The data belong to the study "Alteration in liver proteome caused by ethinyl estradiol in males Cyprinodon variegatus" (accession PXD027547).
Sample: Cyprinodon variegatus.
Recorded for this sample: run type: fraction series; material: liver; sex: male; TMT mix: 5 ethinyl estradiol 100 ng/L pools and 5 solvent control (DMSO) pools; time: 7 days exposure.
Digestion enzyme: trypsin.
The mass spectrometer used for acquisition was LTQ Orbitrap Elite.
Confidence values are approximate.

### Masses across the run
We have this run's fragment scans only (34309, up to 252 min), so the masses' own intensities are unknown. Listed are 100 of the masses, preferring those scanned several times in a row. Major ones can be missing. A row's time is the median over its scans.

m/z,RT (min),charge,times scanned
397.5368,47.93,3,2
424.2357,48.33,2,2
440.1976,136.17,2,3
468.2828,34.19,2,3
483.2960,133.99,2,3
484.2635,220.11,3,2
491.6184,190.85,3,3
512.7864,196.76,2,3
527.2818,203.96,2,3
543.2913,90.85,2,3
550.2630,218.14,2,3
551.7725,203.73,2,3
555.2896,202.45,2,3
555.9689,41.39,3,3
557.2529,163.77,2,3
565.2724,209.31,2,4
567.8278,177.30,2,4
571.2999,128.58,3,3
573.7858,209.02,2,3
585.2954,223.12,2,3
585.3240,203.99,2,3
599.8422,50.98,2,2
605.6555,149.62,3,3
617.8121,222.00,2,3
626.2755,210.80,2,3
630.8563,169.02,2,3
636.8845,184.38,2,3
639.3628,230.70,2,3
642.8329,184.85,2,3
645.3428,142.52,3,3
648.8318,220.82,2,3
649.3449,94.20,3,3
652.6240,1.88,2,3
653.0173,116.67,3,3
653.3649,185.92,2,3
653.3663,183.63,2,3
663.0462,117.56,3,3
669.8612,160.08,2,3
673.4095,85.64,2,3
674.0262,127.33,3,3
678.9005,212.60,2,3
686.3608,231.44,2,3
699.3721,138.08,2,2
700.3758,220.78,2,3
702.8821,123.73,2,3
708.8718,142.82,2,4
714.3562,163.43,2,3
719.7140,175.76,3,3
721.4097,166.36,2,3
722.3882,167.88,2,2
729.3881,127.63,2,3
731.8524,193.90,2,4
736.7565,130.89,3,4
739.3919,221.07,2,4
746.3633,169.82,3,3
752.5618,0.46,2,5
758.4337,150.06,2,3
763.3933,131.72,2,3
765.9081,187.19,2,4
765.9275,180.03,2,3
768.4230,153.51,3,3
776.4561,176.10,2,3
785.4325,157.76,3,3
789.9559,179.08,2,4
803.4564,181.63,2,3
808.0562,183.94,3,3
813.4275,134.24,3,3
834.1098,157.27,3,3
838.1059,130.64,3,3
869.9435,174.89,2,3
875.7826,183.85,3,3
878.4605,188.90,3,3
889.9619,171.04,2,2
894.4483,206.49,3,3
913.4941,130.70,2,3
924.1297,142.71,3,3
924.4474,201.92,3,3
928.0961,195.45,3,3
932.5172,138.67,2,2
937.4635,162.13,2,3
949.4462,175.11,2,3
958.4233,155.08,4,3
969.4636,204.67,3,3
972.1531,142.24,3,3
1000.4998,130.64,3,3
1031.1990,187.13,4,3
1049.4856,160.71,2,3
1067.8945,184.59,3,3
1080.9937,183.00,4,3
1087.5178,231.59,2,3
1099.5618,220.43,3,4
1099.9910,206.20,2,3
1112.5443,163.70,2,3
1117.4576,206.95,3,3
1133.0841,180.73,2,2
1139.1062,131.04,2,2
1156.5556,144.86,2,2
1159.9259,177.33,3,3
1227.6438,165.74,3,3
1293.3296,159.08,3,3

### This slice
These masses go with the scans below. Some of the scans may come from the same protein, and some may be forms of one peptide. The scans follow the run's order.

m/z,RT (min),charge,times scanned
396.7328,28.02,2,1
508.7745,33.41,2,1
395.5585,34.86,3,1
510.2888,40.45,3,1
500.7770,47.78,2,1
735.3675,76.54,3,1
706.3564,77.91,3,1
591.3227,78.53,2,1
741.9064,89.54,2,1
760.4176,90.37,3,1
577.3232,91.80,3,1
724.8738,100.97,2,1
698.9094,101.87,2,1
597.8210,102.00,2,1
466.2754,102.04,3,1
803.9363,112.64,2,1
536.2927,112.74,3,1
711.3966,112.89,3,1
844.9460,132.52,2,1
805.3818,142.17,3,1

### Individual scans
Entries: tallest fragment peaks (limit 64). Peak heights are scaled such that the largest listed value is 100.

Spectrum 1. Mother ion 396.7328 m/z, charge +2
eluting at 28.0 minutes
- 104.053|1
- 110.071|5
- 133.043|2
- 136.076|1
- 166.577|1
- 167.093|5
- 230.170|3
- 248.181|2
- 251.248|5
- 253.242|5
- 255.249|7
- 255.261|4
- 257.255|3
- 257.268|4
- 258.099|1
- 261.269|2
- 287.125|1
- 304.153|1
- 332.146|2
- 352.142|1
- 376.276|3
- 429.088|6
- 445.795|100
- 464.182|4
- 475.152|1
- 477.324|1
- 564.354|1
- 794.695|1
Matched peaks: no assignments
Ranked matches: no peptide assigned

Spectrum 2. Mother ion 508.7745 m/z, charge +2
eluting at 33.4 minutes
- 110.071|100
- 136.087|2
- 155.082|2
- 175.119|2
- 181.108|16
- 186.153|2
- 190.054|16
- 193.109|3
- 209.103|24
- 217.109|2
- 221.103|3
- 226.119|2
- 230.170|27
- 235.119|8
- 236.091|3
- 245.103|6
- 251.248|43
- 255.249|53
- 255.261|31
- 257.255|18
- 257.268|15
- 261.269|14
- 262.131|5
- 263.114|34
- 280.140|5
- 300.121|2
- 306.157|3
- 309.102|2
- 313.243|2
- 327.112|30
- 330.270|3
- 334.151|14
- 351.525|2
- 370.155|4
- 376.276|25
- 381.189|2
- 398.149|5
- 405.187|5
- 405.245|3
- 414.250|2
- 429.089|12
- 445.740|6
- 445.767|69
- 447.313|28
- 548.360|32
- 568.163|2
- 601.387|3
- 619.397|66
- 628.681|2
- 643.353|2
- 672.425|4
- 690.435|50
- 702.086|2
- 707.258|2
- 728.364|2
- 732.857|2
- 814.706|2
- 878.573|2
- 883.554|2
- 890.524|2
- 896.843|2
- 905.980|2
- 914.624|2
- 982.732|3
Matched peaks:
376.276	y1
447.313	y2
548.360	y3
619.397	y4
690.435	y5
414.250	y6^2
190.054	b1
327.112	b2
398.149	b3
601.387	y4-18
672.425	y5-18
405.245	y6-18^2
263.114	b2-64
309.102	b2-18
334.151	b3-64
405.187	b4-64
370.155	a3
181.108	int(HA-28)
209.103	int(HA)
280.140	int(HAA)
381.189	int(HAAT)
110.071	Imm-H
230.170	cleaved tag
Ranked matches: {"(ac)-M(ox)HAATAK(tmt)": "99%"}
Source protein: Prostaglandin E synthase 3 (A0A3Q2DRN8)

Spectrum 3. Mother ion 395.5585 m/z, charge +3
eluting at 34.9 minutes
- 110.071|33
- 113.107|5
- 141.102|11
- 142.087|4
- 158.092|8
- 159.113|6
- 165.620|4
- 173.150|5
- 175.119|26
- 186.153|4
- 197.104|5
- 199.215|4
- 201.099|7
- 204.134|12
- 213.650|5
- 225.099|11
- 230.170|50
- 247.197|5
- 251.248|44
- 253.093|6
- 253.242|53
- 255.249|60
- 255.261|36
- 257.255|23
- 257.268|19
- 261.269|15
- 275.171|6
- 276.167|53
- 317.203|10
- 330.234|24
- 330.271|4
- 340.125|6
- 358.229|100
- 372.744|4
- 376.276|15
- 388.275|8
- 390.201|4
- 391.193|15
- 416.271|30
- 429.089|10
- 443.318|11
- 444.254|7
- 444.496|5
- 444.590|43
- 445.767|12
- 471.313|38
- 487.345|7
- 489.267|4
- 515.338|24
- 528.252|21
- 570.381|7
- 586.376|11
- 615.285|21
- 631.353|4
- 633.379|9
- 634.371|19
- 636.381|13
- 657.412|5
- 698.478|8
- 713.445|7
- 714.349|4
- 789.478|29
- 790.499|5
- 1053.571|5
Matched peaks:
175.119	y1
276.167	y2
391.193	y3
528.252	y4
615.285	y5
714.349	y6
358.229	b1
471.313	b2
570.381	b3
657.412	b4
158.092	y1-17
330.234	a1
443.318	a2
340.125	int(SHD)
110.071	Imm-H
230.170	cleaved tag
Ranked matches: {"(tmt)-QIVSHDTR": "99%"}
Source protein: NADH-cytochrome b5 reductase (A0A3Q2D5K5)

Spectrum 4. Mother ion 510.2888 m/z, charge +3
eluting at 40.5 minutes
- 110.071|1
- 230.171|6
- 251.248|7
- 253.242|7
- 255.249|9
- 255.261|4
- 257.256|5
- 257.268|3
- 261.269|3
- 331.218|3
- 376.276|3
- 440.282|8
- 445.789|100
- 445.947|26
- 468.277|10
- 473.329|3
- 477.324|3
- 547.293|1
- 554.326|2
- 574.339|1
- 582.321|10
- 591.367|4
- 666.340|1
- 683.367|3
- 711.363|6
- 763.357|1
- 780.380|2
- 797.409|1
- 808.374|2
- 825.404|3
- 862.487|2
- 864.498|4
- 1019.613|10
Matched peaks:
376.276	y1
477.324	y2
591.367	y3
331.218	b1
468.277	b2
582.321	b3
711.363	b4
825.404	b5
574.339	y3-17
808.374	b5-17
440.282	a2
554.326	a3
683.367	a4
797.409	a5
110.071	Imm-H
230.171	cleaved tag
Ranked matches: {"(tmt)-THNENLNTK(tmt)": "99%"}
Source protein: Ribosomal protein (A0A3Q2CH23)

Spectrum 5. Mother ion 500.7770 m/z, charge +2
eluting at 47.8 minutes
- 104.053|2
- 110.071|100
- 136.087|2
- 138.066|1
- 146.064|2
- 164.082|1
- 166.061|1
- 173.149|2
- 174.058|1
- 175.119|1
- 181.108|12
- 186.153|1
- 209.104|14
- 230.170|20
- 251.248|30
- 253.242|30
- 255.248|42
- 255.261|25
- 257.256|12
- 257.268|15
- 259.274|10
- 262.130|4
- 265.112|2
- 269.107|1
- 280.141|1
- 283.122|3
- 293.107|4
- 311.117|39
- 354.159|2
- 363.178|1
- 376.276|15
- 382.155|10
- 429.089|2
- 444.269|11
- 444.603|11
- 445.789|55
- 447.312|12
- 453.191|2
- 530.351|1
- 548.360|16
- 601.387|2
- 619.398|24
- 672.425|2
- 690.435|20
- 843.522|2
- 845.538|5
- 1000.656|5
Against scan 2, this peptide measures about 16.00 Da lighter. Shared peaks include scan 2's y1, y2, y3, y4 and y5. Moved by the same mass: scan 2's b1 to 174.058, b2 to 311.117, b3 to 382.155.
Matched peaks:
376.276	y1
447.312	y2
548.360	y3
619.398	y4
690.435	y5
174.058	b1
311.117	b2
382.155	b3
453.191	b4
530.351	y3-18
601.387	y4-18
672.425	y5-18
293.107	b2-18
146.064	a1
283.122	a2
354.159	a3
181.108	int(HA-28)
209.104	int(HA)
280.141	int(HAA)
104.053	Imm-M
110.071	Imm-H
230.170	cleaved tag
Ranked matches: {"(ac)-MHAATAK(tmt)": "99%"}
Source protein: Prostaglandin E synthase 3 (A0A3Q2DRN8)

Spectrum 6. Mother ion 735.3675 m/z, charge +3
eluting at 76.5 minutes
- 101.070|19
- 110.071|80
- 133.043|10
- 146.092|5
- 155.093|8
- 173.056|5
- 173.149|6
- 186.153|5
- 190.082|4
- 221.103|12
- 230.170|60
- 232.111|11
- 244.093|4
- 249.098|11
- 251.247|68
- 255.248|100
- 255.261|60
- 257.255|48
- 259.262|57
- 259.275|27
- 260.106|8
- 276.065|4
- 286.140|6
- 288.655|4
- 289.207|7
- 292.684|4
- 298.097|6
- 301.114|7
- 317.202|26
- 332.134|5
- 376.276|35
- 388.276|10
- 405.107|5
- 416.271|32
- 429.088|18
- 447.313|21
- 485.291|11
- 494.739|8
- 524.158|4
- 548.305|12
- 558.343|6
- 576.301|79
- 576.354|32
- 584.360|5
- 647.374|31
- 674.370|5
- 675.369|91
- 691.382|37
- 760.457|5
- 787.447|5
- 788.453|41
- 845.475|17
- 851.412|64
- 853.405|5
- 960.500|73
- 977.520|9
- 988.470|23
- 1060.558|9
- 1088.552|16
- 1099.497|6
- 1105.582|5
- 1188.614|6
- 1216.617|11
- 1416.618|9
Matched peaks:
376.276	y1
447.313	y2
576.354	y3
691.382	y4
851.412	y5
988.470	y6
494.739	y6^2
317.202	b1
416.271	b2
576.301	b3
675.369	b4
788.453	b5
845.475	b6
960.500	b7
1088.552	b8
1216.617	b9
558.343	y3-18
1099.497	y7-17
289.207	a1
388.276	a2
548.305	a3
647.374	a4
760.457	a5
1060.558	a8
173.056	int(GD)
232.111	int(VC(cam)-28)
244.093	int(DQ)
260.106	int(VC(cam))
276.065	int(C(cam)D)
286.140	int(LGD)
298.097	int(HC(cam))
301.114	int(GDQ)
405.107	int(C(cam)DE)
101.070	Imm-Q
110.071	Imm-H
133.043	Imm-C(cam)
230.170	cleaved tag
Ranked matches: {"(tmt)-SVC(cam)VLGDQQHC(cam)DEAK(tmt)": "99%"}
Source protein: Ribosomal protein (A0A3Q2CH23)

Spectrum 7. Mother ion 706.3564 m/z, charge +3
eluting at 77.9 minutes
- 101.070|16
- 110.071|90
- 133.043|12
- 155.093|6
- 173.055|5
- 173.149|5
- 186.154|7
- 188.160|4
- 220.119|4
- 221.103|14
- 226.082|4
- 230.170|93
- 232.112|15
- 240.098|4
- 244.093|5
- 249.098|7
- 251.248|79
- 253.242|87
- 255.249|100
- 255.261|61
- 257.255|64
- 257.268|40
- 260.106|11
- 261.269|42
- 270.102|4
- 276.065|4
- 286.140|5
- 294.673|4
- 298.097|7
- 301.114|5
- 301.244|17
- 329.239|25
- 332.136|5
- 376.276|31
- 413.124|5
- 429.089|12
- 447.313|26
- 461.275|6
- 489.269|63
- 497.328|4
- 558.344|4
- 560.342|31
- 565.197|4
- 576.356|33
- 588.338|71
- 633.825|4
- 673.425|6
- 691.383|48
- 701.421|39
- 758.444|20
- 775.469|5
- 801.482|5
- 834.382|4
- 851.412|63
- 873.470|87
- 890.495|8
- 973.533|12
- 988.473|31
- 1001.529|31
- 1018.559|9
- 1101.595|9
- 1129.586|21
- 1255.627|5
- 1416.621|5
Against scan 6, this peptide measures about 87.03 Da lighter. Shared peaks include that scan's y1, y2, y3, y4, y5 and y6. Moved by the same mass: that scan's b2 to 329.239 (b1 here), b3 to 489.269 (b2 here), b4 to 588.338 (b3 here), b5 to 701.421 (b4 here), b6 to 758.444 (b5 here).
Matched peaks:
376.276	y1
447.313	y2
576.356	y3
691.383	y4
851.412	y5
988.473	y6
329.239	b1
489.269	b2
588.338	b3
701.421	b4
758.444	b5
873.470	b6
1001.529	b7
1129.586	b8
633.825	b9^2
558.344	y3-18
834.382	y5-17
301.244	a1
461.275	a2
560.342	a3
673.425	a4
973.533	a7
1101.595	a8
173.055	int(GD)
232.112	int(C(cam)V-28)
244.093	int(DQ)
260.106	int(C(cam)V)
270.102	int(HC(cam)-28)
276.065	int(C(cam)D)
286.140	int(LGD)
298.097	int(HC(cam))
301.114	int(GDQ)
413.124	int(HC(cam)D)
101.070	Imm-Q
110.071	Imm-H
133.043	Imm-C(cam)
230.170	cleaved tag
Ranked matches: {"(tmt)-VC(cam)VLGDQQHC(cam)DEAK(tmt)": "99%"}
Source protein: Ribosomal protein (A0A3Q2CH23)

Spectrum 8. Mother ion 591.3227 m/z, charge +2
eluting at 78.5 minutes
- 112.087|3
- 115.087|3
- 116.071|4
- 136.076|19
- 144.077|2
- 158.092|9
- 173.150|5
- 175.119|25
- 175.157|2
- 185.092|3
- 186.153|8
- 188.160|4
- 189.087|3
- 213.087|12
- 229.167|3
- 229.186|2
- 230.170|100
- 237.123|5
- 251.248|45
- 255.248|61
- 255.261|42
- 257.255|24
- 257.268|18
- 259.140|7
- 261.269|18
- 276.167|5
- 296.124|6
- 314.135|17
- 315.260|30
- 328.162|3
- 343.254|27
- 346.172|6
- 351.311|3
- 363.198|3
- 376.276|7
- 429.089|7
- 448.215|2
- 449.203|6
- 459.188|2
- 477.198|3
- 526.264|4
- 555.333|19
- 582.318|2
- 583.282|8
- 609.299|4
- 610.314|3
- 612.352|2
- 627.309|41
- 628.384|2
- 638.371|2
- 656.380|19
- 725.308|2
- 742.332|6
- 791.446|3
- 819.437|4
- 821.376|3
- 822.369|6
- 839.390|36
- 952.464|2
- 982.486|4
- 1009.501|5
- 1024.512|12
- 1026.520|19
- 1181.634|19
Matched peaks:
175.119	y1
276.167	y2
363.198	y3
526.264	y4
627.309	y5
742.332	y6
839.390	y7
343.254	b1
555.333	b3
656.380	b4
819.437	b5
158.092	y1-17
259.140	y2-17
346.172	y3-17
609.299	y5-18
725.308	y6-17
821.376	y7-18
822.369	y7-17
638.371	b4-18
315.260	a1
628.384	a4
791.446	a5
582.318	parent-18^2
1181.634	parent
296.124	int(PDT-18)
314.135	int(PDT)
477.198	int(PDTY)
112.087	Imm-R-17
136.076	Imm-Y
230.170	cleaved tag
Ranked matches: {"(tmt)-LPDTYSTR": "99%"}
Source protein: Ubiquinone biosynthesis monooxygenase COQ6, mitochondrial (COQ6, A0A3Q2EKU4)

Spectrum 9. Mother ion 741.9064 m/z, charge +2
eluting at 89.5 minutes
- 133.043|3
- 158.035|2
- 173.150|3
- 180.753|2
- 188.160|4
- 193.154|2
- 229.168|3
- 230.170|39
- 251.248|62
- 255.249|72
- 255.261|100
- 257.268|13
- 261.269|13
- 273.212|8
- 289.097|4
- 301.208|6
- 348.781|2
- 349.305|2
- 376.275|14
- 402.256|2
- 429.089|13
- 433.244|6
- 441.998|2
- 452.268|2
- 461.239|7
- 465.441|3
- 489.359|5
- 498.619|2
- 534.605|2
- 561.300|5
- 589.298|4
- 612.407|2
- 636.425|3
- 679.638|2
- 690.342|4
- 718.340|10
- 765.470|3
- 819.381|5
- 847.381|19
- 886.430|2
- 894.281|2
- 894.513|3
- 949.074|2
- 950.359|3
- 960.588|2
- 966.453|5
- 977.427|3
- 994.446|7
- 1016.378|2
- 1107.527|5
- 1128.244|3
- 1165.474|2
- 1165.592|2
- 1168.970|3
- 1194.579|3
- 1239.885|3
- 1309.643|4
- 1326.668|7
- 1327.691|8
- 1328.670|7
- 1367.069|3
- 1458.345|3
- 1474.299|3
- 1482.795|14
Matched peaks:
376.275	y1
489.359	y2
636.425	y3
765.470	y4
894.513	y5
301.208	b1
461.239	b2
589.298	b3
718.340	b4
847.381	b5
994.446	b6
1107.527	b7
977.427	b6-17
273.212	a1
433.244	a2
561.300	a3
690.342	a4
819.381	a5
966.453	a6
1482.795	parent
133.043	Imm-C(cam)
230.170	cleaved tag
Ranked matches: {"(tmt)-AC(cam)QEEFIK(tmt)": "99%"}
Source protein: Fructose-bisphosphate aldolase (A0A3Q2DUR0)

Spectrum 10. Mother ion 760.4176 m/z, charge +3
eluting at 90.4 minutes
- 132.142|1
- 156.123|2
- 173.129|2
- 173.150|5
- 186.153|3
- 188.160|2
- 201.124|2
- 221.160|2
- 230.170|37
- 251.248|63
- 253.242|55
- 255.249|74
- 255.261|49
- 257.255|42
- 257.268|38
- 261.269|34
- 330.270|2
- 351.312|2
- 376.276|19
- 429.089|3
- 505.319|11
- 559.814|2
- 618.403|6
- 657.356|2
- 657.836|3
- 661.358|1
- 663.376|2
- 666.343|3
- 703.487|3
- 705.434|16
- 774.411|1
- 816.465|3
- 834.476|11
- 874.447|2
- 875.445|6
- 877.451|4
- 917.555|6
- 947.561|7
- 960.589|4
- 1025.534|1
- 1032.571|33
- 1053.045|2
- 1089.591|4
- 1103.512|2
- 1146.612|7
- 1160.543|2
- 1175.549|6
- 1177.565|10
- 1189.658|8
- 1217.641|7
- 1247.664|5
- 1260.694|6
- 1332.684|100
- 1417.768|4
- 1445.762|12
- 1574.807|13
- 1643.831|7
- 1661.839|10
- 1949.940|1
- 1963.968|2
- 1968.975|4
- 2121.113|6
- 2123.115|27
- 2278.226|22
Matched peaks:
376.276	y1
505.319	y2
618.403	y3
705.434	y4
834.476	y5
947.561	y6
1247.664	y10
1032.571	b6
1089.591	b7
1146.612	b8
1332.684	b10
1445.762	b11
1574.807	b12
1661.839	b13
816.465	y5-18
657.836	b10-18^2
1643.831	b13-18
703.487	a3
1417.768	a11
230.170	cleaved tag
Ranked matches: {"(tmt)-GSK(tmt)GEDGGADIESLEK(tmt)": "99%"}
Source protein: Signal recognition particle receptor subunit beta (A0A3Q2CDM0)

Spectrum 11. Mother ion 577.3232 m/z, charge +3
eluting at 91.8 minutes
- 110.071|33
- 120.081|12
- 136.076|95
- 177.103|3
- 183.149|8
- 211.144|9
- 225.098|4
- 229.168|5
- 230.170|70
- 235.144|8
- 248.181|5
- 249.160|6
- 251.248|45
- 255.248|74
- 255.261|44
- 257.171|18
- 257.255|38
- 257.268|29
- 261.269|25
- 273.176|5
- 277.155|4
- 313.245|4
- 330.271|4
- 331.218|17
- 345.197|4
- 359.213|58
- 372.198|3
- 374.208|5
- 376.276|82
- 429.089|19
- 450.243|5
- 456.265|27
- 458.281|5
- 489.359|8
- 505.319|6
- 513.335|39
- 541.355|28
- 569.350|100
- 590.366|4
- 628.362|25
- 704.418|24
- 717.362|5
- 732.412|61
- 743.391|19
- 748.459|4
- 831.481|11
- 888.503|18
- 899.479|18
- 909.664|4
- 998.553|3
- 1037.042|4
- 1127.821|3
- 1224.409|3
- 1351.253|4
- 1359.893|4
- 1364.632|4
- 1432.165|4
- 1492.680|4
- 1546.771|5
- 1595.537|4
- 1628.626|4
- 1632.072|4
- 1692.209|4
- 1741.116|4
Matched peaks:
376.276	y1
513.335	y2
257.171	y2^2
628.362	y3
743.391	y4
372.198	y4^2
899.479	y6
450.243	y6^2
998.553	y7
359.213	b1
456.265	b2
569.350	b3
732.412	b4
831.481	b5
888.503	b6
331.218	a1
541.355	a3
704.418	a4
183.149	int(PL-28)
211.144	int(PL)
249.160	int(LY-28)
277.155	int(LY)
374.208	int(PLY)
110.071	Imm-H
136.076	Imm-Y
230.170	cleaved tag
Ranked matches: {"(tmt)-EPLYVGVDDHK(tmt)": "99%"}
Source protein: ATP-dependent RNA helicase (A0A3Q2D929)

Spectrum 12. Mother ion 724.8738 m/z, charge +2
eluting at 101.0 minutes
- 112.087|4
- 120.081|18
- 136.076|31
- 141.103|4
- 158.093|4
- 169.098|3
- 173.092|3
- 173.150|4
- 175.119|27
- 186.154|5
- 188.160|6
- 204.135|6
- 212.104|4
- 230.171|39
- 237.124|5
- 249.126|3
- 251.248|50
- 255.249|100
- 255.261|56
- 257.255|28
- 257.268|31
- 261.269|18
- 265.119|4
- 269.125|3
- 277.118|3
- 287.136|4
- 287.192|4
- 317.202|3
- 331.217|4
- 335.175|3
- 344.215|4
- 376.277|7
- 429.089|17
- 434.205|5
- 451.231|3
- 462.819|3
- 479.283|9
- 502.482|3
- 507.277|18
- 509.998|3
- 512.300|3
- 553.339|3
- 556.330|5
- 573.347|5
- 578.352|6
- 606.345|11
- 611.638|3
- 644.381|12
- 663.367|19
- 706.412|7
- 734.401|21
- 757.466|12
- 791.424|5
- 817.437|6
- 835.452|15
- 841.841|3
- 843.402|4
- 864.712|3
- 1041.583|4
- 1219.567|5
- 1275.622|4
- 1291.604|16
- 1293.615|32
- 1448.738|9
Matched peaks:
175.119	y1
451.231	y3
843.402	y7
287.192	b1
344.215	b2
507.277	b3
606.345	b4
663.367	b5
734.401	b6
835.452	b7
158.093	y1-17
287.136	y2-17
434.205	y3-17
817.437	b7-18
479.283	a3
578.352	a4
706.412	a6
1448.738	parent
112.087	Imm-R-17
120.081	Imm-F
136.076	Imm-Y
230.171	cleaved tag
Ranked matches: {"(tmt)-GGYVGATYFER": "99%"}
Source protein: NEDD8-conjugating enzyme UBC12 (A0A3Q2CWW1)

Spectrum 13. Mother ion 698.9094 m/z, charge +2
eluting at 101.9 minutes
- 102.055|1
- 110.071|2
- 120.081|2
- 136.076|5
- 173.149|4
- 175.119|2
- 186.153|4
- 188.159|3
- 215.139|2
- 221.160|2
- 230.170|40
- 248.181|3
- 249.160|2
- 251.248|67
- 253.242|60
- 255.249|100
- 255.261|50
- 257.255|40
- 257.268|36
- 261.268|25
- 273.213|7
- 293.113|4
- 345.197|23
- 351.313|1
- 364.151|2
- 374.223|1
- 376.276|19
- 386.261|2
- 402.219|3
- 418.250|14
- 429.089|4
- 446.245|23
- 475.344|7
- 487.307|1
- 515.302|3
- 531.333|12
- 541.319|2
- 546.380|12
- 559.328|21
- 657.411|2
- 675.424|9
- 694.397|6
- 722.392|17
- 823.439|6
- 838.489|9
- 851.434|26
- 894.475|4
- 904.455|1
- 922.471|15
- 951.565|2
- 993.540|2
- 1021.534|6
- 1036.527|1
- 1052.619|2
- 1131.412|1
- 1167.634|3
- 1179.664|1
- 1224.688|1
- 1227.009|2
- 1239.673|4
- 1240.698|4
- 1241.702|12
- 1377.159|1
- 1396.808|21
Matched peaks:
376.276	y1
475.344	y2
546.380	y3
675.424	y4
838.489	y5
951.565	y6
1052.619	y7
345.197	b1
446.245	b2
559.328	b3
722.392	b4
851.434	b5
922.471	b6
1021.534	b7
657.411	y4-18
541.319	b3-18
904.455	b6-18
418.250	a2
531.333	a3
694.397	a4
823.439	a5
894.475	a6
993.540	a7
1396.808	parent
364.151	int(YEA)
102.055	Imm-E
136.076	Imm-Y
230.170	cleaved tag
Ranked matches: {"(tmt)-DTLYEAVK(tmt)": "99%"}
Source protein: Ribosomal protein (A0A3Q2CH23)

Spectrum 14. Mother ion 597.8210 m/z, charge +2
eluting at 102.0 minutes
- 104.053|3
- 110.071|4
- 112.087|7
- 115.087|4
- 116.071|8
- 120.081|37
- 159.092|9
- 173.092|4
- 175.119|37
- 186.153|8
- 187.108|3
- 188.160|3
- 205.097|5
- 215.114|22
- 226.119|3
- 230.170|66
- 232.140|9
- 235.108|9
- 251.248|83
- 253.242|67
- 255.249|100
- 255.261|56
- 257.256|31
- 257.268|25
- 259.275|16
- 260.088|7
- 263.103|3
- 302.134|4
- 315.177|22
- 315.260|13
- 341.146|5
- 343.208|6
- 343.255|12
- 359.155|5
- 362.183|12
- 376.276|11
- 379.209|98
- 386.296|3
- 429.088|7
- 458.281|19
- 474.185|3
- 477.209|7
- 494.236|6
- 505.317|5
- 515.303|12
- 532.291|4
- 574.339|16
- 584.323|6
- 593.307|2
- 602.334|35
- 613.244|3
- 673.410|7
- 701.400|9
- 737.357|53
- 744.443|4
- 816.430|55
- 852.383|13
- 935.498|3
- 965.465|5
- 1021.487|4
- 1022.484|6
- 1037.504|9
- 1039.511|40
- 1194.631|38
Matched peaks:
175.119	y1
232.140	y2
379.209	y3
494.236	y4
593.307	y5
737.357	y7
852.383	y8
343.255	b1
458.281	b2
515.303	b3
602.334	b4
701.400	b5
816.430	b6
215.114	y2-17
362.183	y3-17
477.209	y4-17
584.323	b4-18
315.260	a1
574.339	a4
673.410	a5
1194.631	parent
260.088	int(DGS)
302.134	int(SVD)
359.155	int(DGSV)
112.087	Imm-R-17
120.081	Imm-F
230.170	cleaved tag
Ranked matches: {"(tmt)-LDGSVDFGR": "99%"}
Source protein: Fibrinogen beta chain (A0A3Q2G4W3)

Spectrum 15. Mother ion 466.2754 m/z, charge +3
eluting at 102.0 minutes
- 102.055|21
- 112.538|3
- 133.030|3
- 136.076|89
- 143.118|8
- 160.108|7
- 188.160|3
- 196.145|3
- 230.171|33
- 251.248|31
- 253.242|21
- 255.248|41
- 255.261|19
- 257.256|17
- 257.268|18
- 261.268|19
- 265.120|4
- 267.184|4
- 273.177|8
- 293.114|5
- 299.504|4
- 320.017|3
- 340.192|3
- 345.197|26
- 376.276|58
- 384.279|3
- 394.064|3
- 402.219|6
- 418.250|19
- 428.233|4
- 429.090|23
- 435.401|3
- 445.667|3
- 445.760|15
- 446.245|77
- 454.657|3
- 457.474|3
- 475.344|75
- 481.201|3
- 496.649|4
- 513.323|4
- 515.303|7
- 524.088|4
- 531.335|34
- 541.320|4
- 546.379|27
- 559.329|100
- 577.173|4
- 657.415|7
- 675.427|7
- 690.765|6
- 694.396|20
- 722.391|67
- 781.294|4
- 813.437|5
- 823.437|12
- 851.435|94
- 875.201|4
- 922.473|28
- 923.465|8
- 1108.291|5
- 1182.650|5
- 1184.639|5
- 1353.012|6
Same neutral mass as scan 13, in a different charge state and at about the same time. Shared peaks include scan 13's b3, b4, b5, b6, y1, y2, y3 and y4.
Matched peaks:
376.276	y1
475.344	y2
546.379	y3
675.427	y4
345.197	b1
446.245	b2
559.329	b3
722.391	b4
851.435	b5
922.473	b6
657.415	y4-18
428.233	b2-18
541.320	b3-18
418.250	a2
531.335	a3
694.396	a4
823.437	a5
265.120	int(YE-28)
293.114	int(YE)
102.055	Imm-E
136.076	Imm-Y
230.171	cleaved tag
Ranked matches: {"(tmt)-DTLYEAVK(tmt)": "99%"}
Source protein: Ribosomal protein (A0A3Q2CH23)

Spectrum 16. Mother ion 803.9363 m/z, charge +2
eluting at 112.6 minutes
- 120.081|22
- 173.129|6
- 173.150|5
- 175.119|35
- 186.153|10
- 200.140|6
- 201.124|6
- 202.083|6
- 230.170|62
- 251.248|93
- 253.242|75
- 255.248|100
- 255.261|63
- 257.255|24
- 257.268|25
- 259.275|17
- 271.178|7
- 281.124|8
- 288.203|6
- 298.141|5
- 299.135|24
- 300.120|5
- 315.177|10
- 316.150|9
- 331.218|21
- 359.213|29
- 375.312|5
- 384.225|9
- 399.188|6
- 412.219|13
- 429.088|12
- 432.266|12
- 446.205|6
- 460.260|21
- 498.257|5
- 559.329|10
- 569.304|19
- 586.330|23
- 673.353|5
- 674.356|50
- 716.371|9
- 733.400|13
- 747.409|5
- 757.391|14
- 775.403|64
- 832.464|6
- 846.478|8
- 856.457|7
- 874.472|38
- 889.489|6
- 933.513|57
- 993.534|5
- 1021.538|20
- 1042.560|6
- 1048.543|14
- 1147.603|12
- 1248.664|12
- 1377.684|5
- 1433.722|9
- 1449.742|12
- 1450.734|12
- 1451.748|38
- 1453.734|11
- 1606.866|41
Matched peaks:
175.119	y1
288.203	y2
586.330	y5
733.400	y6
832.464	y7
933.513	y8
1048.543	y9
1147.603	y10
1248.664	y11
359.213	b1
460.260	b2
559.329	b3
674.356	b4
775.403	b5
874.472	b6
1021.538	b7
271.178	y2-17
569.304	y5-17
716.371	y6-17
757.391	b5-18
856.457	b6-18
331.218	a1
432.266	a2
747.409	a5
846.478	a6
1606.866	parent
173.129	int(TV-28)
201.124	int(TV)
202.083	int(SN)
281.124	int(PSN-18)
298.141	int(TVD-18)
299.135	int(PSN)
316.150	int(TVD)
412.219	int(PSNI)
446.205	int(FPSN)
120.081	Imm-F
230.170	cleaved tag
Ranked matches: {"(tmt)-ETVDTVFPSNIR": "99%"}
Source protein: Fibrinogen beta chain (A0A3Q2G4W3)

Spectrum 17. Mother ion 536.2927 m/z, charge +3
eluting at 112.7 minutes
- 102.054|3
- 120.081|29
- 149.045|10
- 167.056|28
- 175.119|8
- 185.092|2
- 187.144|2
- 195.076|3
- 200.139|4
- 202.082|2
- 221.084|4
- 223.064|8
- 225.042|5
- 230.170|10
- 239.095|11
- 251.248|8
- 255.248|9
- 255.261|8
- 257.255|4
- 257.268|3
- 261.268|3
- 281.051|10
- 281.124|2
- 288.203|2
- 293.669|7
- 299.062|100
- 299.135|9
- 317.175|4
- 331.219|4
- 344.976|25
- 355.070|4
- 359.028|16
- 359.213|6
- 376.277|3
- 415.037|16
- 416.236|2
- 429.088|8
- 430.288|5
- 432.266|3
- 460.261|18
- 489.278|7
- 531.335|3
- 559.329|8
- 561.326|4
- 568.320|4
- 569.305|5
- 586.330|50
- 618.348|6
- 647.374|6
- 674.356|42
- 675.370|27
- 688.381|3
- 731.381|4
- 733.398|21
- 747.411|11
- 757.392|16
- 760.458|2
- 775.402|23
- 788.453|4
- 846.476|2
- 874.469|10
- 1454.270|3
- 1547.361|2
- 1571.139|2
The same neutral mass as scan 16, in a different charge state and at about the same time. Recurring here: scan 16's b3, b4, b5, b6, y1, y2, y5 and y6.
Matched peaks:
175.119	y1
288.203	y2
489.278	y4
586.330	y5
293.669	y5^2
733.398	y6
359.213	b1
460.261	b2
559.329	b3
674.356	b4
775.402	b5
874.469	b6
568.320	y5-18
569.305	y5-17
757.392	b5-18
331.219	a1
432.266	a2
531.335	a3
747.411	a5
846.476	a6
281.124	int(PSN-18)
299.135	int(PSN)
102.054	Imm-E
120.081	Imm-F
230.170	cleaved tag
Ranked matches: {"(tmt)-ETVDTVFPSNIR": "99%"}
Source protein: Fibrinogen beta chain (A0A3Q2G4W3)

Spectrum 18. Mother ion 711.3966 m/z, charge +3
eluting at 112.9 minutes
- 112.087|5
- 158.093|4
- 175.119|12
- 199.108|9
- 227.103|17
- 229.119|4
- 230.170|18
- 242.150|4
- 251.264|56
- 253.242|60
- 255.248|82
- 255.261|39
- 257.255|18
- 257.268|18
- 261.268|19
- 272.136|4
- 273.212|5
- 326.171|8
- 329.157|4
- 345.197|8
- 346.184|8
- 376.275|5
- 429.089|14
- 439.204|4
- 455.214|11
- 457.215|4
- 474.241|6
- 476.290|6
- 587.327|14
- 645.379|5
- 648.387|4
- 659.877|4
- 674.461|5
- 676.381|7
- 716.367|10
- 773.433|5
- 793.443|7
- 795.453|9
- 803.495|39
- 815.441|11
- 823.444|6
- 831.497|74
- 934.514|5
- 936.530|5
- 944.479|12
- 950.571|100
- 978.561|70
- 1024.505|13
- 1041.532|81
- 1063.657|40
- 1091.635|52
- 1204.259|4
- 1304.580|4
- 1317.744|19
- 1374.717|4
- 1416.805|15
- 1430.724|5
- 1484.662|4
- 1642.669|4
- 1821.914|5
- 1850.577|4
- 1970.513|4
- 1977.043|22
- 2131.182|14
Matched peaks:
175.119	y1
346.184	y3
474.241	y4
587.327	y5
716.367	y6
815.441	y7
944.479	y8
1041.532	y9
1430.724	y12
345.197	b1
831.497	b3
978.561	b4
1317.744	b7
1416.805	b8
773.433	b9^2
158.093	y1-17
272.136	y2-17
329.157	y3-17
457.215	y4-17
1024.505	y9-17
674.461	a2
803.495	a3
950.571	a4
199.108	int(PE-28)
227.103	int(PE)
229.119	int(EV)
242.150	int(LQ)
326.171	int(PEV)
455.214	int(PEVE)
112.087	Imm-R-17
230.170	cleaved tag
Ranked matches: {"(tmt)-DK(tmt)EFIPEVELQGNR": "99%"}
Source protein: Prothrombin (A0A3Q2CDX6)

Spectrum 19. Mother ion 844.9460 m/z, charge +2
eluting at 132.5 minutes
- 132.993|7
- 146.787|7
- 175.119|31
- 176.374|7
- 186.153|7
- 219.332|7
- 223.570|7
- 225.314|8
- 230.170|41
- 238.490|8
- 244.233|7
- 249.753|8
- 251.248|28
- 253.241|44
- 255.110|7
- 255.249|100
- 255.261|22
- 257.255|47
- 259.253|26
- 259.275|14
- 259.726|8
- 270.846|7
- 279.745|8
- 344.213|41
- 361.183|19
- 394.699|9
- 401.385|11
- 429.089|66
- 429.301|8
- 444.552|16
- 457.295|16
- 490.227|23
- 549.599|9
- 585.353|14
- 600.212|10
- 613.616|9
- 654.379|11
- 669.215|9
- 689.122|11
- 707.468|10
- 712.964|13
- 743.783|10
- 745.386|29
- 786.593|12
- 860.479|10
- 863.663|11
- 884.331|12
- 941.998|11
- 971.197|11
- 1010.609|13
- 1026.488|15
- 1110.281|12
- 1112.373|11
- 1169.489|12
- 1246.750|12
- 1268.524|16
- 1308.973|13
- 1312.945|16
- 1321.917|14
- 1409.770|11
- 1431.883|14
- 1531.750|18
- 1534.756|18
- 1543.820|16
Matched peaks:
175.119	y1
361.183	y3
490.227	y4
344.213	b1
457.295	b2
585.353	b3
745.386	b4
429.301	a2
230.170	cleaved tag
Ranked matches: {"(tmt)-NLQC(cam)LIIDEADR": "99%"}
Source protein: ATP-dependent RNA helicase (A0A3Q2D929)

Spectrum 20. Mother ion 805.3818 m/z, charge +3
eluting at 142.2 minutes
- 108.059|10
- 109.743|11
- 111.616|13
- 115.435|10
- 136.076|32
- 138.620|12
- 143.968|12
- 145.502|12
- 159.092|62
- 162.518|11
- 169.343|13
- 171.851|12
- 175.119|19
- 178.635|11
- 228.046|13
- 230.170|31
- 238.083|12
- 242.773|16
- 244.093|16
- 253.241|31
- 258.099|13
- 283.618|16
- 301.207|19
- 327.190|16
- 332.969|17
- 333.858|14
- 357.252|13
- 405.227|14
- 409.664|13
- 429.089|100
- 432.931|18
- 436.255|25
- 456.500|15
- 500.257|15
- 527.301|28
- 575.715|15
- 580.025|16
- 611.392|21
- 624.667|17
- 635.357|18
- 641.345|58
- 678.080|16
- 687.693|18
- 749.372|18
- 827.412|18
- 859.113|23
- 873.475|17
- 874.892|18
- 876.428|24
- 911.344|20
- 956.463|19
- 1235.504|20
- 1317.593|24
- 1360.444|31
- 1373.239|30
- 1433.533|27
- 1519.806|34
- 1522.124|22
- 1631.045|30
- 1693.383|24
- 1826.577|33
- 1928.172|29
Matched peaks:
175.119	y1
405.227	y3
876.428	y7
301.207	b1
527.301	b3
641.345	b4
827.412	b5
956.463	b6
1317.593	b9-17
136.076	Imm-Y
159.092	Imm-W
230.170	cleaved tag
Ranked matches: {"(tmt)-APENWEYSQGFINEDMVR": "90%"}
Source protein: NADH-cytochrome b5 reductase (A0A3Q2D5K5)

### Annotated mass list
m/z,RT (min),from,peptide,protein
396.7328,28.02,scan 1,unknown,-
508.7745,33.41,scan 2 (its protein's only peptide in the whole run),(ac)-M(ox)HAATAK(tmt),Prostaglandin E synthase 3 (A0A3Q2DRN8) (rests on one peptide)
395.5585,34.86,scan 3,(tmt)-QIVSHDTR,NADH-cytochrome b5 reductase (A0A3Q2D5K5)
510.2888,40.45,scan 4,(tmt)-THNENLNTK(tmt),Ribosomal protein (A0A3Q2CH23)
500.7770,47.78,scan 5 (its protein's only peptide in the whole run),(ac)-MHAATAK(tmt),Prostaglandin E synthase 3 (A0A3Q2DRN8) (rests on one peptide)
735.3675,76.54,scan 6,(tmt)-SVC(cam)VLGDQQHC(cam)DEAK(tmt),Ribosomal protein (A0A3Q2CH23)
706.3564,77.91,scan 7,(tmt)-VC(cam)VLGDQQHC(cam)DEAK(tmt),Ribosomal protein (A0A3Q2CH23)
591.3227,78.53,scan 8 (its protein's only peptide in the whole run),(tmt)-LPDTYSTR,COQ6 (rests on one peptide)
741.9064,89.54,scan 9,(tmt)-AC(cam)QEEFIK(tmt),Fructose-bisphosphate aldolase (A0A3Q2DUR0)
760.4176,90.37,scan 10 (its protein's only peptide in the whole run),(tmt)-GSK(tmt)GEDGGADIESLEK(tmt),Signal recognition particle receptor subunit beta (A0A3Q2CDM0) (rests on one peptide)
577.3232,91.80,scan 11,(tmt)-EPLYVGVDDHK(tmt),ATP-dependent RNA helicase (A0A3Q2D929)
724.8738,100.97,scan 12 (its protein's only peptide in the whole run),(tmt)-GGYVGATYFER,NEDD8-conjugating enzyme UBC12 (A0A3Q2CWW1) (rests on one peptide)
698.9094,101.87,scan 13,(tmt)-DTLYEAVK(tmt),Ribosomal protein (A0A3Q2CH23)
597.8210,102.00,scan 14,(tmt)-LDGSVDFGR,Fibrinogen beta chain (A0A3Q2G4W3)
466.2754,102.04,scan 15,(tmt)-DTLYEAVK(tmt),Ribosomal protein (A0A3Q2CH23)
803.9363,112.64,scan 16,(tmt)-ETVDTVFPSNIR,Fibrinogen beta chain (A0A3Q2G4W3)
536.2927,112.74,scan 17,(tmt)-ETVDTVFPSNIR,Fibrinogen beta chain (A0A3Q2G4W3)
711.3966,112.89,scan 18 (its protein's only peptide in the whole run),(tmt)-DK(tmt)EFIPEVELQGNR,Prothrombin (A0A3Q2CDX6) (rests on one peptide)
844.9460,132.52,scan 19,(tmt)-NLQC(cam)LIIDEADR,ATP-dependent RNA helicase (A0A3Q2D929)
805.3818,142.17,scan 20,(tmt)-APENWEYSQGFINEDMVR,NADH-cytochrome b5 reductase (A0A3Q2D5K5)

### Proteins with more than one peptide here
- Scans 3 and 20: 2 peptides of NADH-cytochrome b5 reductase (A0A3Q2D5K5). These scans cover residues 49-56 and 240-257 of its 299 residues.
- Scans 4, 6, 7, 13 and 15: 4 peptides of Ribosomal protein (A0A3Q2CH23). These scans cover residues 7-14, 63-77 and 138-146 of its 216 residues.
- Scans 11 and 19: 2 peptides of ATP-dependent RNA helicase (A0A3Q2D929). These scans cover residues 298-309 and 354-364 of its 643 residues.
- Scans 14, 16 and 17: 2 peptides of Fibrinogen beta chain (A0A3Q2G4W3). These scans cover residues 190-201 and 291-299 of its 495 residues.